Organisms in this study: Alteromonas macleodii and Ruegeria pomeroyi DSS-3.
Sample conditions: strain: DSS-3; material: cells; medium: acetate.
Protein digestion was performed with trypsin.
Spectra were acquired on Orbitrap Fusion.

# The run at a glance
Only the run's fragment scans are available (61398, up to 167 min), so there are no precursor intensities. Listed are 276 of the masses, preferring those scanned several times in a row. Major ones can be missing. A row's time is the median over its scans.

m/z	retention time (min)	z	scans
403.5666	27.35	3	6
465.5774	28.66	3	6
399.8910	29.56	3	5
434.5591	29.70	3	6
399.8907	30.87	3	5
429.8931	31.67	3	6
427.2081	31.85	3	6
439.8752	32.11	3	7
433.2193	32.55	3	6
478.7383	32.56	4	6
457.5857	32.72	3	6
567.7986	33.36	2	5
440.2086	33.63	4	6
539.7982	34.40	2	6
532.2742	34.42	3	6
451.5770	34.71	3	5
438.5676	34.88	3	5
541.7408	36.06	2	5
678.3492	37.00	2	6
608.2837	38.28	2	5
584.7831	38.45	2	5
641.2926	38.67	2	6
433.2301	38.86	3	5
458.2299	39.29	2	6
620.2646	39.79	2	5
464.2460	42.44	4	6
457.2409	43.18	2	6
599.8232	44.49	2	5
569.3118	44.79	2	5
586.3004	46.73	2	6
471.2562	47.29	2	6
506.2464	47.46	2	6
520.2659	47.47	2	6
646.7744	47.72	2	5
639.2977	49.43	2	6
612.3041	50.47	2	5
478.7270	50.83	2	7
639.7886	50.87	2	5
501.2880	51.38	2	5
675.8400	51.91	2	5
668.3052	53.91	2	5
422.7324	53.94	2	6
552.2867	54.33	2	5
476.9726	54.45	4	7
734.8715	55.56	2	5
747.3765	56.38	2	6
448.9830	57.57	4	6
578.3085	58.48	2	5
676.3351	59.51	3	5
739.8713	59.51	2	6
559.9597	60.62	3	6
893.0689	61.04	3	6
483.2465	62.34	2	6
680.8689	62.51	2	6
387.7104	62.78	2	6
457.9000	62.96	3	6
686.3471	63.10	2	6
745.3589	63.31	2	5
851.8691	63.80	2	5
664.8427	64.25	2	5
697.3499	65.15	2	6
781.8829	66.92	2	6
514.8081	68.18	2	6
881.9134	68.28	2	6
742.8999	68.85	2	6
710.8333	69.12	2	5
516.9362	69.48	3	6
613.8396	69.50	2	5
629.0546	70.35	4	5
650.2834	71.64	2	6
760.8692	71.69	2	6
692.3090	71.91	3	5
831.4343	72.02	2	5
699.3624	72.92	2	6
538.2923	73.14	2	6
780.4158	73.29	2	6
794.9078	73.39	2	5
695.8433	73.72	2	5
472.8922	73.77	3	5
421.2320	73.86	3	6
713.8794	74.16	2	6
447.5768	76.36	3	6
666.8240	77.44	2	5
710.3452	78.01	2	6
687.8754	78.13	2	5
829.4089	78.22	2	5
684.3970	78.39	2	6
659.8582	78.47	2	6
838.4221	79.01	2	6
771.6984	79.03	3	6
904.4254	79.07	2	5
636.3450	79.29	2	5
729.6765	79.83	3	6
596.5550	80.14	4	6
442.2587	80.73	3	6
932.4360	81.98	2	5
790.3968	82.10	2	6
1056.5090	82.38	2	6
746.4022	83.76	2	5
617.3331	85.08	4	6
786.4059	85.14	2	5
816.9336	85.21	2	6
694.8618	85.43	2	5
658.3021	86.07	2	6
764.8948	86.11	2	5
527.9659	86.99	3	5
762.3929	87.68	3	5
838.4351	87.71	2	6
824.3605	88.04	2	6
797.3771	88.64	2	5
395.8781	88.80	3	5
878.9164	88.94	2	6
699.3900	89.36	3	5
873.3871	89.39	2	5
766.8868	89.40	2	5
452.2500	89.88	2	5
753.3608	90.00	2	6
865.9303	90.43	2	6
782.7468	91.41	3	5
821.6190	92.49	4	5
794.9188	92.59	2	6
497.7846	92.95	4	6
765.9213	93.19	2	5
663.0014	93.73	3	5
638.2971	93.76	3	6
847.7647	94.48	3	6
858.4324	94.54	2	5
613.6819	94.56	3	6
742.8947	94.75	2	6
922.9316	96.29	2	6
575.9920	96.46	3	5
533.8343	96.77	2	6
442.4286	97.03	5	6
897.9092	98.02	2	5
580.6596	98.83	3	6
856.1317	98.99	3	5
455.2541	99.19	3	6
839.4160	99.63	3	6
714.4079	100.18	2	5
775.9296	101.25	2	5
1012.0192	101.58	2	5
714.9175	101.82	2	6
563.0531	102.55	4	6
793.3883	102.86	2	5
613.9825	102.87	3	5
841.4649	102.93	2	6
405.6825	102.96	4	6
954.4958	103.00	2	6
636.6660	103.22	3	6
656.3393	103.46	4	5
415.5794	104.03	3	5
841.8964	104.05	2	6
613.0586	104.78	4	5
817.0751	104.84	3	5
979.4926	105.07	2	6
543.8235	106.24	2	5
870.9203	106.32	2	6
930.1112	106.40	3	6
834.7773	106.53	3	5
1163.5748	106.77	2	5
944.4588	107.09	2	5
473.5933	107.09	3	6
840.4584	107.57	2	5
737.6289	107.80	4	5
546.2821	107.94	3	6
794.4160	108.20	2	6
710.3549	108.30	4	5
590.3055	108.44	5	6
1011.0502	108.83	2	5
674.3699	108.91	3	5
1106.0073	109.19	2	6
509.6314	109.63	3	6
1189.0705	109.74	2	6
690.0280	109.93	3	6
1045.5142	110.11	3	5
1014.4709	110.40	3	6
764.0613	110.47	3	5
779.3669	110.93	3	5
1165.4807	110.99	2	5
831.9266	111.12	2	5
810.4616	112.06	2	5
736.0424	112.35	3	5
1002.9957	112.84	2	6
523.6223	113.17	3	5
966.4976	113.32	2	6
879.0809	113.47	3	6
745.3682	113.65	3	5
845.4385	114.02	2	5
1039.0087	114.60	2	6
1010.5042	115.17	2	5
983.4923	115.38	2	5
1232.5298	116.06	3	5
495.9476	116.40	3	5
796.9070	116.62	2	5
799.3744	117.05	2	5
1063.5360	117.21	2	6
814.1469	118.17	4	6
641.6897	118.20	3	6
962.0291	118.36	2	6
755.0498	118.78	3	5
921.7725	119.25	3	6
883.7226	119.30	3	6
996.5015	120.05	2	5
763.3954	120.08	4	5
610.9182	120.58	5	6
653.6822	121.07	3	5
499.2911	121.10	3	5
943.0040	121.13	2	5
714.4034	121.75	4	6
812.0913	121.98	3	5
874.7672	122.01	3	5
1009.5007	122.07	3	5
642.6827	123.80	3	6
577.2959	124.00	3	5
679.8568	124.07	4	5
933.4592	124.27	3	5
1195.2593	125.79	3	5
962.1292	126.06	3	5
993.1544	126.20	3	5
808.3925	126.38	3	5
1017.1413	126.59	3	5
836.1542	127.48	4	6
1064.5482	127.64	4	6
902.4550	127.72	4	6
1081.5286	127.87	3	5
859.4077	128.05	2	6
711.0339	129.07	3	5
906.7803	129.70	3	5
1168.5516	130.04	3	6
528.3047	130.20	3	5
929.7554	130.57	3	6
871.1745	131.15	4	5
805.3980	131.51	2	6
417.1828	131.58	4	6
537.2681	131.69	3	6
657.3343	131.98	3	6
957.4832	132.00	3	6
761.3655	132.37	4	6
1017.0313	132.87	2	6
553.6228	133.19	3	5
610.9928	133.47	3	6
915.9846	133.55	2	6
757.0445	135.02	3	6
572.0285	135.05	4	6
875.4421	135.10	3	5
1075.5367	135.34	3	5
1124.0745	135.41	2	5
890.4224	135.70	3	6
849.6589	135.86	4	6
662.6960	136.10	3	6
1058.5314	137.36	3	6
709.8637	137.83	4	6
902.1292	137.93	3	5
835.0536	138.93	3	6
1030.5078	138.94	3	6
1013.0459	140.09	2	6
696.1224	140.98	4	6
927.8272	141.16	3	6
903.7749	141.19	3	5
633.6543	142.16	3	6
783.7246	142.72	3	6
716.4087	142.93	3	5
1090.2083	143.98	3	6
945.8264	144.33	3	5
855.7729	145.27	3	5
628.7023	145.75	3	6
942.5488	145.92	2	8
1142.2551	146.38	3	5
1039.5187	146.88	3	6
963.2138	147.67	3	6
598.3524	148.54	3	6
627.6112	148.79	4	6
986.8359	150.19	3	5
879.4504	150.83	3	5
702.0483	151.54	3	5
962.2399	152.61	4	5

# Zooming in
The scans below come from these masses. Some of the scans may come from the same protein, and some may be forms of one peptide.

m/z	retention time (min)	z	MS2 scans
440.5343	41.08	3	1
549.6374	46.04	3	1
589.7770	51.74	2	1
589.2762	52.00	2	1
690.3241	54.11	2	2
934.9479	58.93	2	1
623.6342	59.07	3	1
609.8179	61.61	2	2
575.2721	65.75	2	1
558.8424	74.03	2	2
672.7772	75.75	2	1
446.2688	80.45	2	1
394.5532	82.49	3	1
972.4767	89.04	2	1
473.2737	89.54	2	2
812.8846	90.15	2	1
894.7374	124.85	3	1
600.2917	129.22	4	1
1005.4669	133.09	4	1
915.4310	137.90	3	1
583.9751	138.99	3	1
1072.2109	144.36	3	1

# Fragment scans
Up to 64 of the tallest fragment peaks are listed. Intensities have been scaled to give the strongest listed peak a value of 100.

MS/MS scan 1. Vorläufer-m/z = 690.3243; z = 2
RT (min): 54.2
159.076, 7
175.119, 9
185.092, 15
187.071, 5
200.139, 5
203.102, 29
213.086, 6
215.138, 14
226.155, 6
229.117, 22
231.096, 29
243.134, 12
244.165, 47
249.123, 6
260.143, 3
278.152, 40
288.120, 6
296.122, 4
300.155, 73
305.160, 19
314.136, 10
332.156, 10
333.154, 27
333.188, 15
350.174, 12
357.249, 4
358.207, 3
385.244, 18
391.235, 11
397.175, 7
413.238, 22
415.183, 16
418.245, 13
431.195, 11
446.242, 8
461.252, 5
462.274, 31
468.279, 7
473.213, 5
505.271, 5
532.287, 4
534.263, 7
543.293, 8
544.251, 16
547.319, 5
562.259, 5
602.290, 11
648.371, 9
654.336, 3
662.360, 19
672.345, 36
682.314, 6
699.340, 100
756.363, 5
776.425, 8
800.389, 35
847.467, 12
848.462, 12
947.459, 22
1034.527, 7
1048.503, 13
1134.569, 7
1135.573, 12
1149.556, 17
Peptide: TETTFTPGPDSAR (very strong, 99%)
From: Flavin reductase domain protein (SPO1806, Q5LSG2)
Assignments: 175.119: y1 | 203.102: a2 | 213.086: b2-H2O | 231.096: b2 | 314.136: b3-H2O | 333.188: y3 | 350.174: y7²⁺ | 415.183: b4-H2O | 602.290: y6 | 682.314: y7-NH3 | 699.340: y7 | 800.389: y8 | 947.459: y9 | 1048.503: y10 | 1149.556: y11
Apparently also in the isolation window: LETGEAQTGLTTR [z=2] - 243.134: b2 | 547.319: y5 | 648.371: y6 | 776.425: y7 | 847.467: y8 | 1134.569: y11

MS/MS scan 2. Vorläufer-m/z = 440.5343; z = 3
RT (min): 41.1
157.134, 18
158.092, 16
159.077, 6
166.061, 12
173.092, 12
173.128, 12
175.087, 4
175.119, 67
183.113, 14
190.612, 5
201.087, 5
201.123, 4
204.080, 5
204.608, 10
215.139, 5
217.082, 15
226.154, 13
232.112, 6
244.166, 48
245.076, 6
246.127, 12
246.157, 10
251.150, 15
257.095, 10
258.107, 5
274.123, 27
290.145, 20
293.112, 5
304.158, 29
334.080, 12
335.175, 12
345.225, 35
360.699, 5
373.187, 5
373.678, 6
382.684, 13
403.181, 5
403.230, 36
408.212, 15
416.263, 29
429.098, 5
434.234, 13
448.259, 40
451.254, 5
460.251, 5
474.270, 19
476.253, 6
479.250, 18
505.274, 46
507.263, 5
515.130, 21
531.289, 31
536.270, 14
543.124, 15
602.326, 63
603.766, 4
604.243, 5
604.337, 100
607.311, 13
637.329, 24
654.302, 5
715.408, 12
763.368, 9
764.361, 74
Peptide: unidentified

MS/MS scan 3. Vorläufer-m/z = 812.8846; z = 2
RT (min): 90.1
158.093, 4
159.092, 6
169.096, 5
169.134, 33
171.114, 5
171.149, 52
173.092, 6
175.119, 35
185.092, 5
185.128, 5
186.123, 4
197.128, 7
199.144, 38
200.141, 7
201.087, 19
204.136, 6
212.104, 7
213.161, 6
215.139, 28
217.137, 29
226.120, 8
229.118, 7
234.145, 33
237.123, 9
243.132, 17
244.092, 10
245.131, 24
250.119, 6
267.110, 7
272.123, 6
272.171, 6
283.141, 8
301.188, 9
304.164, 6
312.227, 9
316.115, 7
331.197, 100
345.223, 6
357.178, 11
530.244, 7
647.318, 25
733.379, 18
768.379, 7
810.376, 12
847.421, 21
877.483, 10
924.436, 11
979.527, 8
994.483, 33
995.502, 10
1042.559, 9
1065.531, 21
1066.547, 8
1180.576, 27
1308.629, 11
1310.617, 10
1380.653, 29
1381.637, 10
Peptide: LMAEDAFNSASLAER (very strong, 99%)
From: Small ribosomal subunit biogenesis GTPase RsgA (rsgA, Q5LQC7)
Assignments: 158.093: y1-NH3 | 175.119: y1 | 217.137: a2 | 245.131: b2 | 304.164: y2 | 316.115: int AED | 733.379: y7 | 847.421: y8 | 994.483: y9 | 1065.531: y10 | 1180.576: y11 | 1380.653: y13
Apparently also in the isolation window: VVLLEGHEMGGDC[Carbamidomethyl]LNYGC[Carbamidomethyl]VPSK [z=3] - 199.144: b2 | 234.145: y2 | 312.227: b3 | 331.197: y3 | 647.318: y6 | 810.376: y7

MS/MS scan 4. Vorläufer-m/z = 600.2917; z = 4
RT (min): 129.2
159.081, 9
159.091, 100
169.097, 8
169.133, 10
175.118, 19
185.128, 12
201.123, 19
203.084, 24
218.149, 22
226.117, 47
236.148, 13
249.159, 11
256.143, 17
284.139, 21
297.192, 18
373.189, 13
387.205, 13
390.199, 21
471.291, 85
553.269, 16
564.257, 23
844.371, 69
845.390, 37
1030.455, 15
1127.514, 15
Peptide: no reliable match

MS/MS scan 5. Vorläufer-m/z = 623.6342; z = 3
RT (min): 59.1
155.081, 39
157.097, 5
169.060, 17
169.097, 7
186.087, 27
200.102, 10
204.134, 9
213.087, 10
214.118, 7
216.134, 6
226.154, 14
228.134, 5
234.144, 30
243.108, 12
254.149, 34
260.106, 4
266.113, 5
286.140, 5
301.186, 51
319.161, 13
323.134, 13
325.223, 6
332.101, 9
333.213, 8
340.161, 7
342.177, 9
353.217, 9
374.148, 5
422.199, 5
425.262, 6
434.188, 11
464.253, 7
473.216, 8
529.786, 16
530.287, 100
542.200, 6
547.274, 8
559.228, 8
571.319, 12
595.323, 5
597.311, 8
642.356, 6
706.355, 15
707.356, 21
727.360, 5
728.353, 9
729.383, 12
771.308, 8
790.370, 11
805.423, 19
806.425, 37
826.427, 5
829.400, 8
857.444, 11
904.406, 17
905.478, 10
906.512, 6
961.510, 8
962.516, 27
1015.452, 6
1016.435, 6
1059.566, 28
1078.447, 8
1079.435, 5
Peptide: GAVC[Carbamidomethyl]GNPDIQGASAGNVPGK (strong, 90%)
From: Extensin-like C-terminal domain-containing protein (SPO3175, Q5LNM8)
Assignments: 204.134: y2 | 228.134: b3 | 301.186: y3 | 542.200: b6-NH3 | 559.228: b6 | 571.319: y6 | 642.356: y7 | 729.383: y8 | 771.308: b8 | 857.444: y10
Apparently also in the isolation window: ANPGVVNQMVSK [z=2] - 186.087: b2 | 234.144: y2 | 333.213: y3 | 340.161: b4 | 464.253: y4 | 706.355: y6 | 805.423: y7 | 961.510: y9

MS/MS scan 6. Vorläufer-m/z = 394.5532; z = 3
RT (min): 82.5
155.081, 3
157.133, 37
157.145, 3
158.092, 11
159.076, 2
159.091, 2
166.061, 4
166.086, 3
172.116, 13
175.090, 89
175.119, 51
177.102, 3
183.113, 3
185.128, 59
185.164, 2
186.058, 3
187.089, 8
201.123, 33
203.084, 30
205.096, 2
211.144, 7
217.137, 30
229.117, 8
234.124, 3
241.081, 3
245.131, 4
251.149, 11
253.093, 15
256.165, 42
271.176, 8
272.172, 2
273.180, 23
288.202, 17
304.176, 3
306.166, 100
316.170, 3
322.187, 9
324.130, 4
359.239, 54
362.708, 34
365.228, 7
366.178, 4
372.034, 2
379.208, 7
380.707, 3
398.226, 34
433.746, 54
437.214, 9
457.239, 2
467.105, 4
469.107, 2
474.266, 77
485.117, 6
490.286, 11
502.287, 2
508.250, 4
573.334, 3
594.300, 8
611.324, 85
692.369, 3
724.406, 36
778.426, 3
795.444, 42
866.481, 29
Peptide: AMIAALHDALR (very strong, 99%)
From: Enoyl-CoA hydratase/isomerase family protein (SPO2339, Q5LQZ3)
Assignments: 157.133: int IA-CO | 158.092: y1-NH3 | 175.090: a2 | 175.119: y1 | 185.128: int IA | 203.084: b2 | 217.137: int MI-CO | 245.131: int MI | 251.149: int LH | 253.093: int HD | 256.165: int IAA | 271.176: y2-NH3 | 288.202: y2 | 306.166: y5²⁺ | 316.170: b3 | 322.187: int ALH | 324.130: int HDA | 359.239: y3 | 362.708: y6²⁺ | 366.178: int LHD | 398.226: y7²⁺ | 433.746: y8²⁺ | 437.214: int ALHD | 457.239: y4-NH3 | 474.266: y4 | 490.286: y9²⁺ | 594.300: y5-NH3 | 611.324: y5 | 724.406: y6 | 778.426: y7-NH3 | 795.444: y7 | 866.481: y8

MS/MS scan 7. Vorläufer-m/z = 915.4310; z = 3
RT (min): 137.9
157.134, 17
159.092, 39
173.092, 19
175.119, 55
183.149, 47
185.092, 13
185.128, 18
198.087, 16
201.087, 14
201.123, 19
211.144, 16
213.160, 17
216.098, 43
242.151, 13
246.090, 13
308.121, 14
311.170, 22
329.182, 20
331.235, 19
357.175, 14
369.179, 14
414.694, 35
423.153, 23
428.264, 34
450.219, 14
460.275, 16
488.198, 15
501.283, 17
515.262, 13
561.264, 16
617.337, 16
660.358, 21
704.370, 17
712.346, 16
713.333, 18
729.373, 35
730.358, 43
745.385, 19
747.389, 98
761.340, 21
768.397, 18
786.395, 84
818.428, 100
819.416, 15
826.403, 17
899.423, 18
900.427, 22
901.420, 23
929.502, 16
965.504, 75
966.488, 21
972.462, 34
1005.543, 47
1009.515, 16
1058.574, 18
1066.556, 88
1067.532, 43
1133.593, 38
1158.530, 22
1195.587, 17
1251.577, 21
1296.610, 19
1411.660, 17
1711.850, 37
Peptide: no peptide assigned
Seems to contain ions of: QSISQWLALSGYDTETFASAEEALK [z=3] - 216.098: b2 | 329.182: b3 | 331.235: y3 | 460.275: y4 | 660.358: y6 | 747.389: y7 | 818.428: y8 | 1195.587: y11 | 1411.660: y13

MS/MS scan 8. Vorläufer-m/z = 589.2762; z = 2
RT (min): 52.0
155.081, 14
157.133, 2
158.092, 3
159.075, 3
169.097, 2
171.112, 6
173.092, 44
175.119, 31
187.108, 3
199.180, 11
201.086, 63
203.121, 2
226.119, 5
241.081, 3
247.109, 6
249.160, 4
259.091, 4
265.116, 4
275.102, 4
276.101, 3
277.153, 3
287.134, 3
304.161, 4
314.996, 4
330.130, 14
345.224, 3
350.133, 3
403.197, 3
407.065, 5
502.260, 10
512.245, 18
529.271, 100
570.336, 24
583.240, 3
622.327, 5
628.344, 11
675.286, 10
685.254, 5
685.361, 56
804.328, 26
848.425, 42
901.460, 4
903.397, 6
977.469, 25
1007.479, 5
Peptide: AEEYGVPQER (very strong, 99%)
From: DNA (cytosine-5-)-methyltransferase (SPO1049, Q5LUK5)
Assignments: 158.092: y1-NH3 | 173.092: a2 | 175.119: y1 | 201.086: b2 | 226.119: int PQ | 241.081: int EE-H2O | 259.091: int EE | 287.134: y2-NH3 | 304.161: y2 | 330.130: b3 | 350.133: int EYG | 512.245: y4-NH3 | 529.271: y4 | 628.344: y5 | 685.361: y6 | 848.425: y7 | 977.469: y8

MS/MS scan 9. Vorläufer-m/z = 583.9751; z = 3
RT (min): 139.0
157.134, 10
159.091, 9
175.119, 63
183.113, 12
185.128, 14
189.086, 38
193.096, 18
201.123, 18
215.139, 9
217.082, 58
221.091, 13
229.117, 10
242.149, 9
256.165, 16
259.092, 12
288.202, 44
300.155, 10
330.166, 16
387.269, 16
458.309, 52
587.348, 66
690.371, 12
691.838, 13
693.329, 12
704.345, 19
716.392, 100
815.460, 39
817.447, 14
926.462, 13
Peptide: SELAALGYEVEEAVLR picked at isotope +1 (very strong, 99%)
From: DNA (cytosine-5-)-methyltransferase (SPO1049, Q5LUK5)
Assignments: 157.134: int LA-CO | 175.119: y1 | 185.128: int LA | 189.086: a2 | 193.096: int GY-CO | 201.123: int EV-CO | 217.082: b2 | 221.091: int GY | 229.117: int EV | 242.149: int ALG | 256.165: int LAA | 259.092: int EE | 288.202: y2 | 300.155: int EAV | 330.166: b3 | 387.269: y3 | 458.309: y4 | 587.348: y5 | 716.392: y6 | 815.460: y7

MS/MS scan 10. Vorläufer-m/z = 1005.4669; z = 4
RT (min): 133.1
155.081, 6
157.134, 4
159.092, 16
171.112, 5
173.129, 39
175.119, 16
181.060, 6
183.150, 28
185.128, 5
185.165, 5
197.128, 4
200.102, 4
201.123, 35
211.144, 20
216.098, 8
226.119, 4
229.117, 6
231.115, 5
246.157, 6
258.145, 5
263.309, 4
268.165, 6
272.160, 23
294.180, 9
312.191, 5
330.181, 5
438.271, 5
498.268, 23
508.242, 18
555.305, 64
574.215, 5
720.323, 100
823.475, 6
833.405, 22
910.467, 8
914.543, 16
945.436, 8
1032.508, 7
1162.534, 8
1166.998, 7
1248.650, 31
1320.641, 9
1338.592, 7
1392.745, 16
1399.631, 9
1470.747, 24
Peptide: no confident match

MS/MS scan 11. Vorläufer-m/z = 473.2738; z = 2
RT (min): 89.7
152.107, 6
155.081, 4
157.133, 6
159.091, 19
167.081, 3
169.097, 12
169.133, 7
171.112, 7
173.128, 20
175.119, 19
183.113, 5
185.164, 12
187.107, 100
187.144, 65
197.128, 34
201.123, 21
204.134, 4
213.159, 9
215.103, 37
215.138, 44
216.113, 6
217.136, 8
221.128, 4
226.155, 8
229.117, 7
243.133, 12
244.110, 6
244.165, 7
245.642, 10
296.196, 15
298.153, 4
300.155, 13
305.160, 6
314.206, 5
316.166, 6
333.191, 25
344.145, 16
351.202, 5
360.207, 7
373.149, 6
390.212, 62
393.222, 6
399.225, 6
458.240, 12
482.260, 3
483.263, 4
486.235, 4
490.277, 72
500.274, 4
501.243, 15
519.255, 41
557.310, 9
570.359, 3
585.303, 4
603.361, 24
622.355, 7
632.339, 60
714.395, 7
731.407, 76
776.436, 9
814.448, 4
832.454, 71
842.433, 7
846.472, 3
Peptide: ITVLEGWK (very strong, 99%)
From: Extensin-like C-terminal domain-containing protein (SPO3175, Q5LNM8)
Assignments: 159.091: immonium W | 173.128: int TV-CO | 183.113: int TV-H2O | 185.164: int VL-CO | 187.144: a2 | 197.128: b2-H2O | 201.123: int TV | 213.159: int VL | 215.138: b2 | 216.113: int GW-CO | 243.133: int LE | 244.110: int GW | 296.196: b3-H2O | 300.155: int LEG | 314.206: b3 | 316.166: y2-NH3 | 333.191: y2 | 373.149: int EGW | 390.212: y3 | 399.225: int VLEG | 486.235: int LEGW | 501.243: y4-H2O | 519.255: y4 | 632.339: y5 | 731.407: y6 | 814.448: y7-H2O | 832.454: y7
Apparently also in the isolation window: DVELPAFR [z=2] - 175.119: y1 | 215.103: b2 | 344.145: b3 | 393.222: y3 | 490.277: y4 | 603.361: y5

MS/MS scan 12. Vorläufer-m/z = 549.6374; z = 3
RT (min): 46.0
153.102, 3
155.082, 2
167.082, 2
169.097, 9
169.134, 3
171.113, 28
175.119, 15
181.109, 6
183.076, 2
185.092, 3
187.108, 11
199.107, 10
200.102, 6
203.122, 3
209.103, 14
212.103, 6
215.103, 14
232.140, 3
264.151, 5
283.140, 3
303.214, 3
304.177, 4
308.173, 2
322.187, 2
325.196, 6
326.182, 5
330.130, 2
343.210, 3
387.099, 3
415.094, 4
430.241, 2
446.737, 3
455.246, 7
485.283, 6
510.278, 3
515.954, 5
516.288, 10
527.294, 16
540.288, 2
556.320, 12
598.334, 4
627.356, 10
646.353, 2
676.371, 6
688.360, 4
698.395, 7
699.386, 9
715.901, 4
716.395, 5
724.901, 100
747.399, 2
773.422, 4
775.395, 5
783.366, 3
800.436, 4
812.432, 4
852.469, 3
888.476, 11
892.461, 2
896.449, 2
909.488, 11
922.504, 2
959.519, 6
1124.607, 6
Peptide: TPPARPQVTTAPSPAR (very strong, 99%)
From: Uncharacterized protein (SPO1978, Q5LRZ2)
Assignments: 167.082: int PS-H2O | 169.097: int PA | 171.113: a2 | 175.119: y1 | 185.092: int PS | 199.107: b2 | 264.151: y5²⁺ | 325.196: y3-H2O | 326.182: y3-NH3 | 343.210: y3 | 430.241: y4 | 515.954: y15³⁺ | 516.288: b10-H2O²⁺ | 527.294: y5 | 598.334: y6 | 676.371: y13²⁺ | 699.386: y7 | 715.901: y14-H2O²⁺ | 716.395: y14-NH3²⁺ | 724.901: y14²⁺ | 773.422: y15²⁺ | 800.436: y8 | 1124.607: y11

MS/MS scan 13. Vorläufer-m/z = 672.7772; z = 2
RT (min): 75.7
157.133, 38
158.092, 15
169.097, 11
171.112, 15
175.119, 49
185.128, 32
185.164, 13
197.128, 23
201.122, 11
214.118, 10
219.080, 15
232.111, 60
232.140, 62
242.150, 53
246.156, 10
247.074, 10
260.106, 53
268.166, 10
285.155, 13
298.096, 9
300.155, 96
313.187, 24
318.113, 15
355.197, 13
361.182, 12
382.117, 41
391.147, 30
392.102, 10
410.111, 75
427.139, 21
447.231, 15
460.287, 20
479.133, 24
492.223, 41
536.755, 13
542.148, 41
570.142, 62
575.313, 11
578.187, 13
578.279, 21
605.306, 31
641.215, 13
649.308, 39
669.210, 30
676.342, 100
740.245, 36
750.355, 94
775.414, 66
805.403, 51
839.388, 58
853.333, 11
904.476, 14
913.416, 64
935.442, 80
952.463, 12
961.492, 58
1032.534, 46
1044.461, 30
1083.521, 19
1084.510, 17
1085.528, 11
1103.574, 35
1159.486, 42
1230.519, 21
Peptide: not identified
Seems to contain ions of: IADMYTAMNSAR [z=2] - 175.119: y1 | 185.128: b2 | 246.156: y2 | 300.155: b3 | 447.231: y4 | 649.308: y6 | 750.355: y7 | 913.416: y8 | 1044.461: y9 | 1159.486: y10 | 1230.519: y11

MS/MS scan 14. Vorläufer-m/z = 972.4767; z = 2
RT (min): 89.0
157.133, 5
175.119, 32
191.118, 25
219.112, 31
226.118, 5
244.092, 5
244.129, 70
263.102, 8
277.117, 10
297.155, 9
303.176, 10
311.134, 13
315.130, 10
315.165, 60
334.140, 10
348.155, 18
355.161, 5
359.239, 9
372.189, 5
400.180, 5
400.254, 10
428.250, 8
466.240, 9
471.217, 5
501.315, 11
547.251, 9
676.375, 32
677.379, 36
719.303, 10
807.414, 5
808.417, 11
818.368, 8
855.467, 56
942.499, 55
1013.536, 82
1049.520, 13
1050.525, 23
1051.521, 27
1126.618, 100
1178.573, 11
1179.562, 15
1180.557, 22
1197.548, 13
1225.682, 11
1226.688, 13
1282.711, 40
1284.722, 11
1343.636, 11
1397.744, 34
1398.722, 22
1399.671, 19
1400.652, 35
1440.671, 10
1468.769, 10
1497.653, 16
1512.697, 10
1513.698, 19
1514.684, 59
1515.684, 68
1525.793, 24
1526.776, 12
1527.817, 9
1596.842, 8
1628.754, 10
Peptide: QSNWYISGLSMGGFGALR (very weak, 30%); or something else (moderate, 70%)
From: Carbohydrate esterase, family CE1 (ALFOR1_30576, A0A6T9Y1R7, Alteromonas macleodii), if the peptide is right
Assignments: 175.119: y1 | 359.239: y3 | 677.379: y7 | 808.417: y8 | 1049.520: b9

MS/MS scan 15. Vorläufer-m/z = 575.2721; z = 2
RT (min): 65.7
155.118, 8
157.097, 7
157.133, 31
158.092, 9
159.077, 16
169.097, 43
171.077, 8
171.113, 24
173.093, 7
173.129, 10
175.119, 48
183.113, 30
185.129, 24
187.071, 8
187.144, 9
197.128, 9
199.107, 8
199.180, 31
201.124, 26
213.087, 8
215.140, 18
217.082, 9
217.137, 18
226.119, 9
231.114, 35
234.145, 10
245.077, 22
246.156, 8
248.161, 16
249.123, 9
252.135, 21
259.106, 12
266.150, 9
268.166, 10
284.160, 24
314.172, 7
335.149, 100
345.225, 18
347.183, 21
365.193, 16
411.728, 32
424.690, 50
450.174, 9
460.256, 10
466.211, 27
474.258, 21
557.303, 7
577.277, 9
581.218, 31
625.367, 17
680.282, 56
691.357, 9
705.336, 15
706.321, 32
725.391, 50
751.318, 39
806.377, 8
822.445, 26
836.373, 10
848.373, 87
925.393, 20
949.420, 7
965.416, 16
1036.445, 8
Peptide: LSTPAVMDC[Carbamidomethyl]R (very strong, 99%)
From: Extensin-like C-terminal domain-containing protein (SPO3175, Q5LNM8)
Assignments: 158.092: y1-NH3 | 169.097: int PA | 171.113: int AV | 173.129: a2 | 175.119: y1 | 183.113: b2-H2O | 199.107: int TP | 201.124: b2 | 231.114: int VM | 268.166: int PAV | 284.160: b3-H2O | 335.149: y2 | 424.690: y7²⁺ | 450.174: y3 | 466.211: y8-H2O²⁺ | 581.218: y4 | 680.282: y5 | 751.318: y6 | 848.373: y7 | 949.420: y8 | 1036.445: y9

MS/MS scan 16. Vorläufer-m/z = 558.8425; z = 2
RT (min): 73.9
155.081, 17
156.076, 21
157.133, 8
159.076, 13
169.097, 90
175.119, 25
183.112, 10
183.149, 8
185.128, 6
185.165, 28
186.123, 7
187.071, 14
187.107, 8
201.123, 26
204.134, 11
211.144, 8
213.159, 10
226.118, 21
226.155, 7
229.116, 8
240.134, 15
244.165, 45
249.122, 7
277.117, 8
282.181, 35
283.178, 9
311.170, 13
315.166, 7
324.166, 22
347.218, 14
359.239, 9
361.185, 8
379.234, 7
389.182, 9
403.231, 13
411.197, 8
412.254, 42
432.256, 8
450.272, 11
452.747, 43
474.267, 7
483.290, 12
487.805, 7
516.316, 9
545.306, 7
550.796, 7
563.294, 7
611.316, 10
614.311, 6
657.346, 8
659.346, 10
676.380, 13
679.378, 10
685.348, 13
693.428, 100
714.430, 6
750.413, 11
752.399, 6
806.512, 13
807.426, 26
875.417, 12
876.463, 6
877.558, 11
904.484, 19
Peptide: AAPALPLAPAPK (very strong, 99%)
From: Uncharacterized protein (SPO1978, Q5LRZ2)
Assignments: 226.155: y2-H2O | 240.134: b3 | 244.165: y2 | 282.181: int PAL | 283.178: a4 | 311.170: b4 | 347.218: y7²⁺ | 379.234: int PALP | 412.254: y4 | 450.272: int PLAPA | 483.290: y5 | 487.805: y10²⁺ | 693.428: y7 | 806.512: y8

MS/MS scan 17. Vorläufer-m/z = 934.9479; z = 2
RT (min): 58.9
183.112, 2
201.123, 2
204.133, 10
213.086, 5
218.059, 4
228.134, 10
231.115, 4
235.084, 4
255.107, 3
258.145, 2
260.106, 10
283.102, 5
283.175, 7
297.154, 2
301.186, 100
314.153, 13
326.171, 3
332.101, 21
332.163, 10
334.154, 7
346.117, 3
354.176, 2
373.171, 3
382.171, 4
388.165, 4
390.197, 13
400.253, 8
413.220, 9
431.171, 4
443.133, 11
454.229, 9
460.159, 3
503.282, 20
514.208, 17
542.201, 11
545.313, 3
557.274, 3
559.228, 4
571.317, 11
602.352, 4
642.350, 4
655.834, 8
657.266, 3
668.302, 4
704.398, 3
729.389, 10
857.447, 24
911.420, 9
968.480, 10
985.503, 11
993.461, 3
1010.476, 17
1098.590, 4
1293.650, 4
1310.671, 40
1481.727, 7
The same neutral mass as scan 5, in a different charge state and at about the same time. Shared peaks include scan 5's b3, b6, y2, y3, y6, y7, y8 and y10.
Peptide: GAVC[Carbamidomethyl]GNPDIQGASAGNVPGK (very strong, 99%)
From: Extensin-like C-terminal domain-containing protein (SPO3175, Q5LNM8)
Assignments: 204.133: y2 | 213.086: int PD | 218.059: int C[Carbamidomethyl]G | 228.134: b3 | 260.106: int VC[Carbamidomethyl] | 283.175: y3-H2O | 301.186: y3 | 326.171: int PDI | 332.101: int C[Carbamidomethyl]GN | 388.165: b4 | 400.253: y4 | 431.171: int VC[Carbamidomethyl]GN | 454.229: int PDIQ | 542.201: b6-NH3 | 559.228: b6 | 571.317: y6 | 642.350: y7 | 655.834: y14²⁺ | 729.389: y8 | 857.447: y10 | 968.480: y11-NH3 | 985.503: y11 | 1098.590: y12 | 1293.650: y14-NH3 | 1310.671: y14 | 1481.727: y16

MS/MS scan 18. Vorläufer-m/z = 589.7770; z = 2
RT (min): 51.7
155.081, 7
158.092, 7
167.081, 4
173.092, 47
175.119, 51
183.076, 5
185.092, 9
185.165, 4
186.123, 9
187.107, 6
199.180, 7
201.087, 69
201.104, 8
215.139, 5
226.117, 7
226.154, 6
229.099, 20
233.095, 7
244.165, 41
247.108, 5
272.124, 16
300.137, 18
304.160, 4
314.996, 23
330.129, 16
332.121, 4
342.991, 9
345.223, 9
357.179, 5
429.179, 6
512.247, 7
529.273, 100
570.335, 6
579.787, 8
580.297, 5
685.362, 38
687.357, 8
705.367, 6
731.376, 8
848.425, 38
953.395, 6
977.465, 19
Peptide: AEEYGVPQER picked at isotope +1 (very strong, 99%)
From: DNA (cytosine-5-)-methyltransferase (SPO1049, Q5LUK5)
Assignments: 158.092: y1-NH3 | 173.092: a2 | 175.119: y1 | 183.076: b2-H2O | 201.087: b2 | 226.117: int PQ | 304.160: y2 | 330.129: b3 | 512.247: y4-NH3 | 529.273: y4 | 685.362: y6 | 848.425: y7 | 977.465: y8

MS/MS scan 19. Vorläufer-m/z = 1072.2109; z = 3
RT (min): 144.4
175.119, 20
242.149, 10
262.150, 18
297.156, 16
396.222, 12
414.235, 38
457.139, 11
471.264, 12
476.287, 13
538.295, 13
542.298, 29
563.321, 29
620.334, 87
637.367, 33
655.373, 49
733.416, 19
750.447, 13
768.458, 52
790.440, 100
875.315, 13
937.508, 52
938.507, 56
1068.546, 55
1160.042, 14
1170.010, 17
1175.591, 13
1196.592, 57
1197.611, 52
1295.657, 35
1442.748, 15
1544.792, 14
Peptide: unidentified

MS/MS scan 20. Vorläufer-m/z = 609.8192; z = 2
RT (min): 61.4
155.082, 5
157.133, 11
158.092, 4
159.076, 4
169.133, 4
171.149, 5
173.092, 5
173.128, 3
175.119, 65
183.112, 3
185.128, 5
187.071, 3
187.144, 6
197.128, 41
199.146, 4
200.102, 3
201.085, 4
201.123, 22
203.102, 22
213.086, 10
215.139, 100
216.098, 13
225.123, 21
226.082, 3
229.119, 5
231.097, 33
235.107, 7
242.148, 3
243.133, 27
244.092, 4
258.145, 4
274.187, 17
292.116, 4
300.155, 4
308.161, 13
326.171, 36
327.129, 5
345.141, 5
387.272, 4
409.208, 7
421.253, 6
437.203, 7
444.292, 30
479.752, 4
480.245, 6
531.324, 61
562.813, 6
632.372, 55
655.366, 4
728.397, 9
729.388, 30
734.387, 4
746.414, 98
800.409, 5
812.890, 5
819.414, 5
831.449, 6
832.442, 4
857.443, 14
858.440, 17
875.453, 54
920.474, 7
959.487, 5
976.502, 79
Peptide: ELTENTSGLVR (very strong, 99%)
From: Site-specific recombinase, phage integrase family (SPO1218, Q5LU40)
Assignments: 158.092: y1-NH3 | 175.119: y1 | 203.102: int TE-CO | 213.086: int TE-H2O | 215.139: a2 | 216.098: int NT | 225.123: b2-H2O | 226.082: int EN-H2O | 231.097: int TE | 243.133: b2 | 244.092: int EN | 258.145: int SGL | 274.187: y2 | 326.171: b3-H2O | 327.129: int TEN-H2O | 345.141: int TEN | 387.272: y3 | 444.292: y4 | 479.752: y9-H2O²⁺ | 480.245: y9-NH3²⁺ | 531.324: y5 | 632.372: y6 | 728.397: y7-H2O | 729.388: y7-NH3 | 746.414: y7 | 857.443: y8-H2O | 875.453: y8 | 976.502: y9

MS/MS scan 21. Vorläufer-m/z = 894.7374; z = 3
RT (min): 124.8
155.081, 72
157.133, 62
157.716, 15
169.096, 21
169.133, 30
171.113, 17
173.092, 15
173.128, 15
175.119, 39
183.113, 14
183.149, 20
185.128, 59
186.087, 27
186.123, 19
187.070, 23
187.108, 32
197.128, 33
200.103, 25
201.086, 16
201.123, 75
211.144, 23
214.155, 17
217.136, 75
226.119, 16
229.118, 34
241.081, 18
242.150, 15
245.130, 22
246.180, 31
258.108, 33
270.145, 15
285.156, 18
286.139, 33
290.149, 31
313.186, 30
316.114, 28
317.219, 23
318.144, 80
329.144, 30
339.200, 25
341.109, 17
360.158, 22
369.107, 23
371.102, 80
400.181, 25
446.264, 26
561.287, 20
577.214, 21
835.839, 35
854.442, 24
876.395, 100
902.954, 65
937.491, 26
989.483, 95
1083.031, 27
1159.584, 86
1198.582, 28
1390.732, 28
Peptide: no reliable match

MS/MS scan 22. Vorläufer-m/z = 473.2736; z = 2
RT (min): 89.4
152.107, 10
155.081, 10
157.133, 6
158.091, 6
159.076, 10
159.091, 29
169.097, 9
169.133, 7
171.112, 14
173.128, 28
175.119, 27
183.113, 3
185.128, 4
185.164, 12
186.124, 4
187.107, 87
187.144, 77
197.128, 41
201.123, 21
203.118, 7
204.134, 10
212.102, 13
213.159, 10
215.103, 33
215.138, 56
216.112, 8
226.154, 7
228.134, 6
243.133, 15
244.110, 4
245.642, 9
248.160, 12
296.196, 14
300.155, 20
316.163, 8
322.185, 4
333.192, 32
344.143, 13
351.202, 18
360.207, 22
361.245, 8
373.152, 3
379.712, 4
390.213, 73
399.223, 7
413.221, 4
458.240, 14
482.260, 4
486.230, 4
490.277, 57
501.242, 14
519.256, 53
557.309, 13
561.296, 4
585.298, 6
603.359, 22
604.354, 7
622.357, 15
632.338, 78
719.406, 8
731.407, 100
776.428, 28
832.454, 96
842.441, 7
The same precursor as scan 11 and at about the same time. The peaks in common include that scan's b2, y2, y3, y4, y5, y6 and y7.
Peptide: ITVLEGWK (very strong, 99%)
From: Extensin-like C-terminal domain-containing protein (SPO3175, Q5LNM8)
Assignments: 159.091: immonium W | 173.128: int TV-CO | 183.113: int TV-H2O | 185.164: int VL-CO | 187.144: a2 | 197.128: b2-H2O | 201.123: int TV | 213.159: int VL | 215.138: b2 | 243.133: int LE | 296.196: b3-H2O | 300.155: int LEG | 316.163: y2-NH3 | 333.192: y2 | 373.152: int EGW | 390.213: y3 | 399.223: int VLEG | 486.230: int LEGW | 501.242: y4-H2O | 519.256: y4 | 632.338: y5 | 731.407: y6 | 832.454: y7

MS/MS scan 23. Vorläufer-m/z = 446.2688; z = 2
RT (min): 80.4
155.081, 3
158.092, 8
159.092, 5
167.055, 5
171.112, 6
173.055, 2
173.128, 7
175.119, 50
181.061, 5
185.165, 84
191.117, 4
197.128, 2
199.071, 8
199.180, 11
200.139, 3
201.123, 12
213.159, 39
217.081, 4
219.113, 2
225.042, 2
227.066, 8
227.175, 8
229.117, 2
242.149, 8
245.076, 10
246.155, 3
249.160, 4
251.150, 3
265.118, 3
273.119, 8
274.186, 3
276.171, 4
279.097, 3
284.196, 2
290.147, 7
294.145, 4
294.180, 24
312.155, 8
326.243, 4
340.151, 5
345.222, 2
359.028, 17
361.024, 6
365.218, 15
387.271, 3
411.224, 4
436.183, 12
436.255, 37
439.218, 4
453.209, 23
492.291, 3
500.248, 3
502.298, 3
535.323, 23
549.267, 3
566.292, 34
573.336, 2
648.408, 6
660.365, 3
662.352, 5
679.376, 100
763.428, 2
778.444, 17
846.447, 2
Peptide: IVLLYDR (very strong, 99%)
From: Uncharacterized protein (SPO1978, Q5LRZ2)
Assignments: 158.092: y1-NH3 | 175.119: y1 | 185.165: a2 | 199.180: int LL-CO | 213.159: b2 | 227.175: int LL | 273.119: y2-NH3 | 279.097: int YD | 290.147: y2 | 326.243: b3 | 436.183: y3-NH3 | 453.209: y3 | 549.267: y4-NH3 | 566.292: y4 | 662.352: y5-NH3 | 679.376: y5 | 778.444: y6
Apparently also in the isolation window: EDIVAAFK [z=2] - 245.076: b2 | 294.180: y2 | 365.218: y3 | 436.255: y4 | 535.323: y5 | 648.408: y6 | 763.428: y7

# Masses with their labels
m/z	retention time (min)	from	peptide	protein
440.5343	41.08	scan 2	no label	-
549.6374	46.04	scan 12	TPPARPQVTTAPSPAR	Uncharacterized protein (Q5LRZ2)
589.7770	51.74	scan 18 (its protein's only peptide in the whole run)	AEEYGVPQER picked at isotope +1	DNA (cytosine-5-)-methyltransferase (Q5LUK5) (rests on one peptide)
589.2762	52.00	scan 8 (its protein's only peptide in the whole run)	AEEYGVPQER	DNA (cytosine-5-)-methyltransferase (Q5LUK5) (rests on one peptide)
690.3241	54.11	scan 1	TETTFTPGPDSAR	Flavin reductase domain protein (Q5LSG2)
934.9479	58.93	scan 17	GAVC[Carbamidomethyl]GNPDIQGASAGNVPGK	Extensin-like C-terminal domain-containing protein (Q5LNM8)
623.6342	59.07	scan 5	GAVC[Carbamidomethyl]GNPDIQGASAGNVPGK	Extensin-like C-terminal domain-containing protein (Q5LNM8)
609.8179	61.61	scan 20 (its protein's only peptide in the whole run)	ELTENTSGLVR	Site-specific recombinase, phage integrase family (Q5LU40) (rests on one peptide)
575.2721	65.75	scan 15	LSTPAVMDC[Carbamidomethyl]R	Extensin-like C-terminal domain-containing protein (Q5LNM8)
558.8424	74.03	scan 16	AAPALPLAPAPK	Uncharacterized protein (Q5LRZ2)
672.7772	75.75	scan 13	no label	-
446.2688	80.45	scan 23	IVLLYDR	Uncharacterized protein (Q5LRZ2)
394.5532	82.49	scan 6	AMIAALHDALR	Enoyl-CoA hydratase/isomerase family protein (Q5LQZ3)
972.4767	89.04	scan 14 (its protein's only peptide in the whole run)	QSNWYISGLSMGGFGALR (only a guess)	Carbohydrate esterase, family CE1 (A0A6T9Y1R7), if the peptide is right (rests on one peptide)
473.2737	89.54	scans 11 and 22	ITVLEGWK	Extensin-like C-terminal domain-containing protein (Q5LNM8)
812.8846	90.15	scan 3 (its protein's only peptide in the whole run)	LMAEDAFNSASLAER	rsgA (rests on one peptide)
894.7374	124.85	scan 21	no label	-
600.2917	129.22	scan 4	no label	-
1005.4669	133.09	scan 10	no label	-
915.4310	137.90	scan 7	no label	-
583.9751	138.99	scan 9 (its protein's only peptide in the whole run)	SELAALGYEVEEAVLR picked at isotope +1	DNA (cytosine-5-)-methyltransferase (Q5LUK5) (rests on one peptide)
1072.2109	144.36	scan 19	no label	-

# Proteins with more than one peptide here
- Scans 5, 11, 15, 17 and 22: 3 peptides of Extensin-like C-terminal domain-containing protein (SPO3175, Q5LNM8). These scans cover residues 115-134, 154-163 and 230-237 of its 286 residues.
- Scans 8, 9 and 18: 2 peptides of DNA (cytosine-5-)-methyltransferase (SPO1049, Q5LUK5). These scans cover residues 139-164 of its 373 residues.
- Scans 12, 16 and 23: 3 peptides of Uncharacterized protein (SPO1978, Q5LRZ2). These scans cover residues 257-263 and 354-381 of its 390 residues.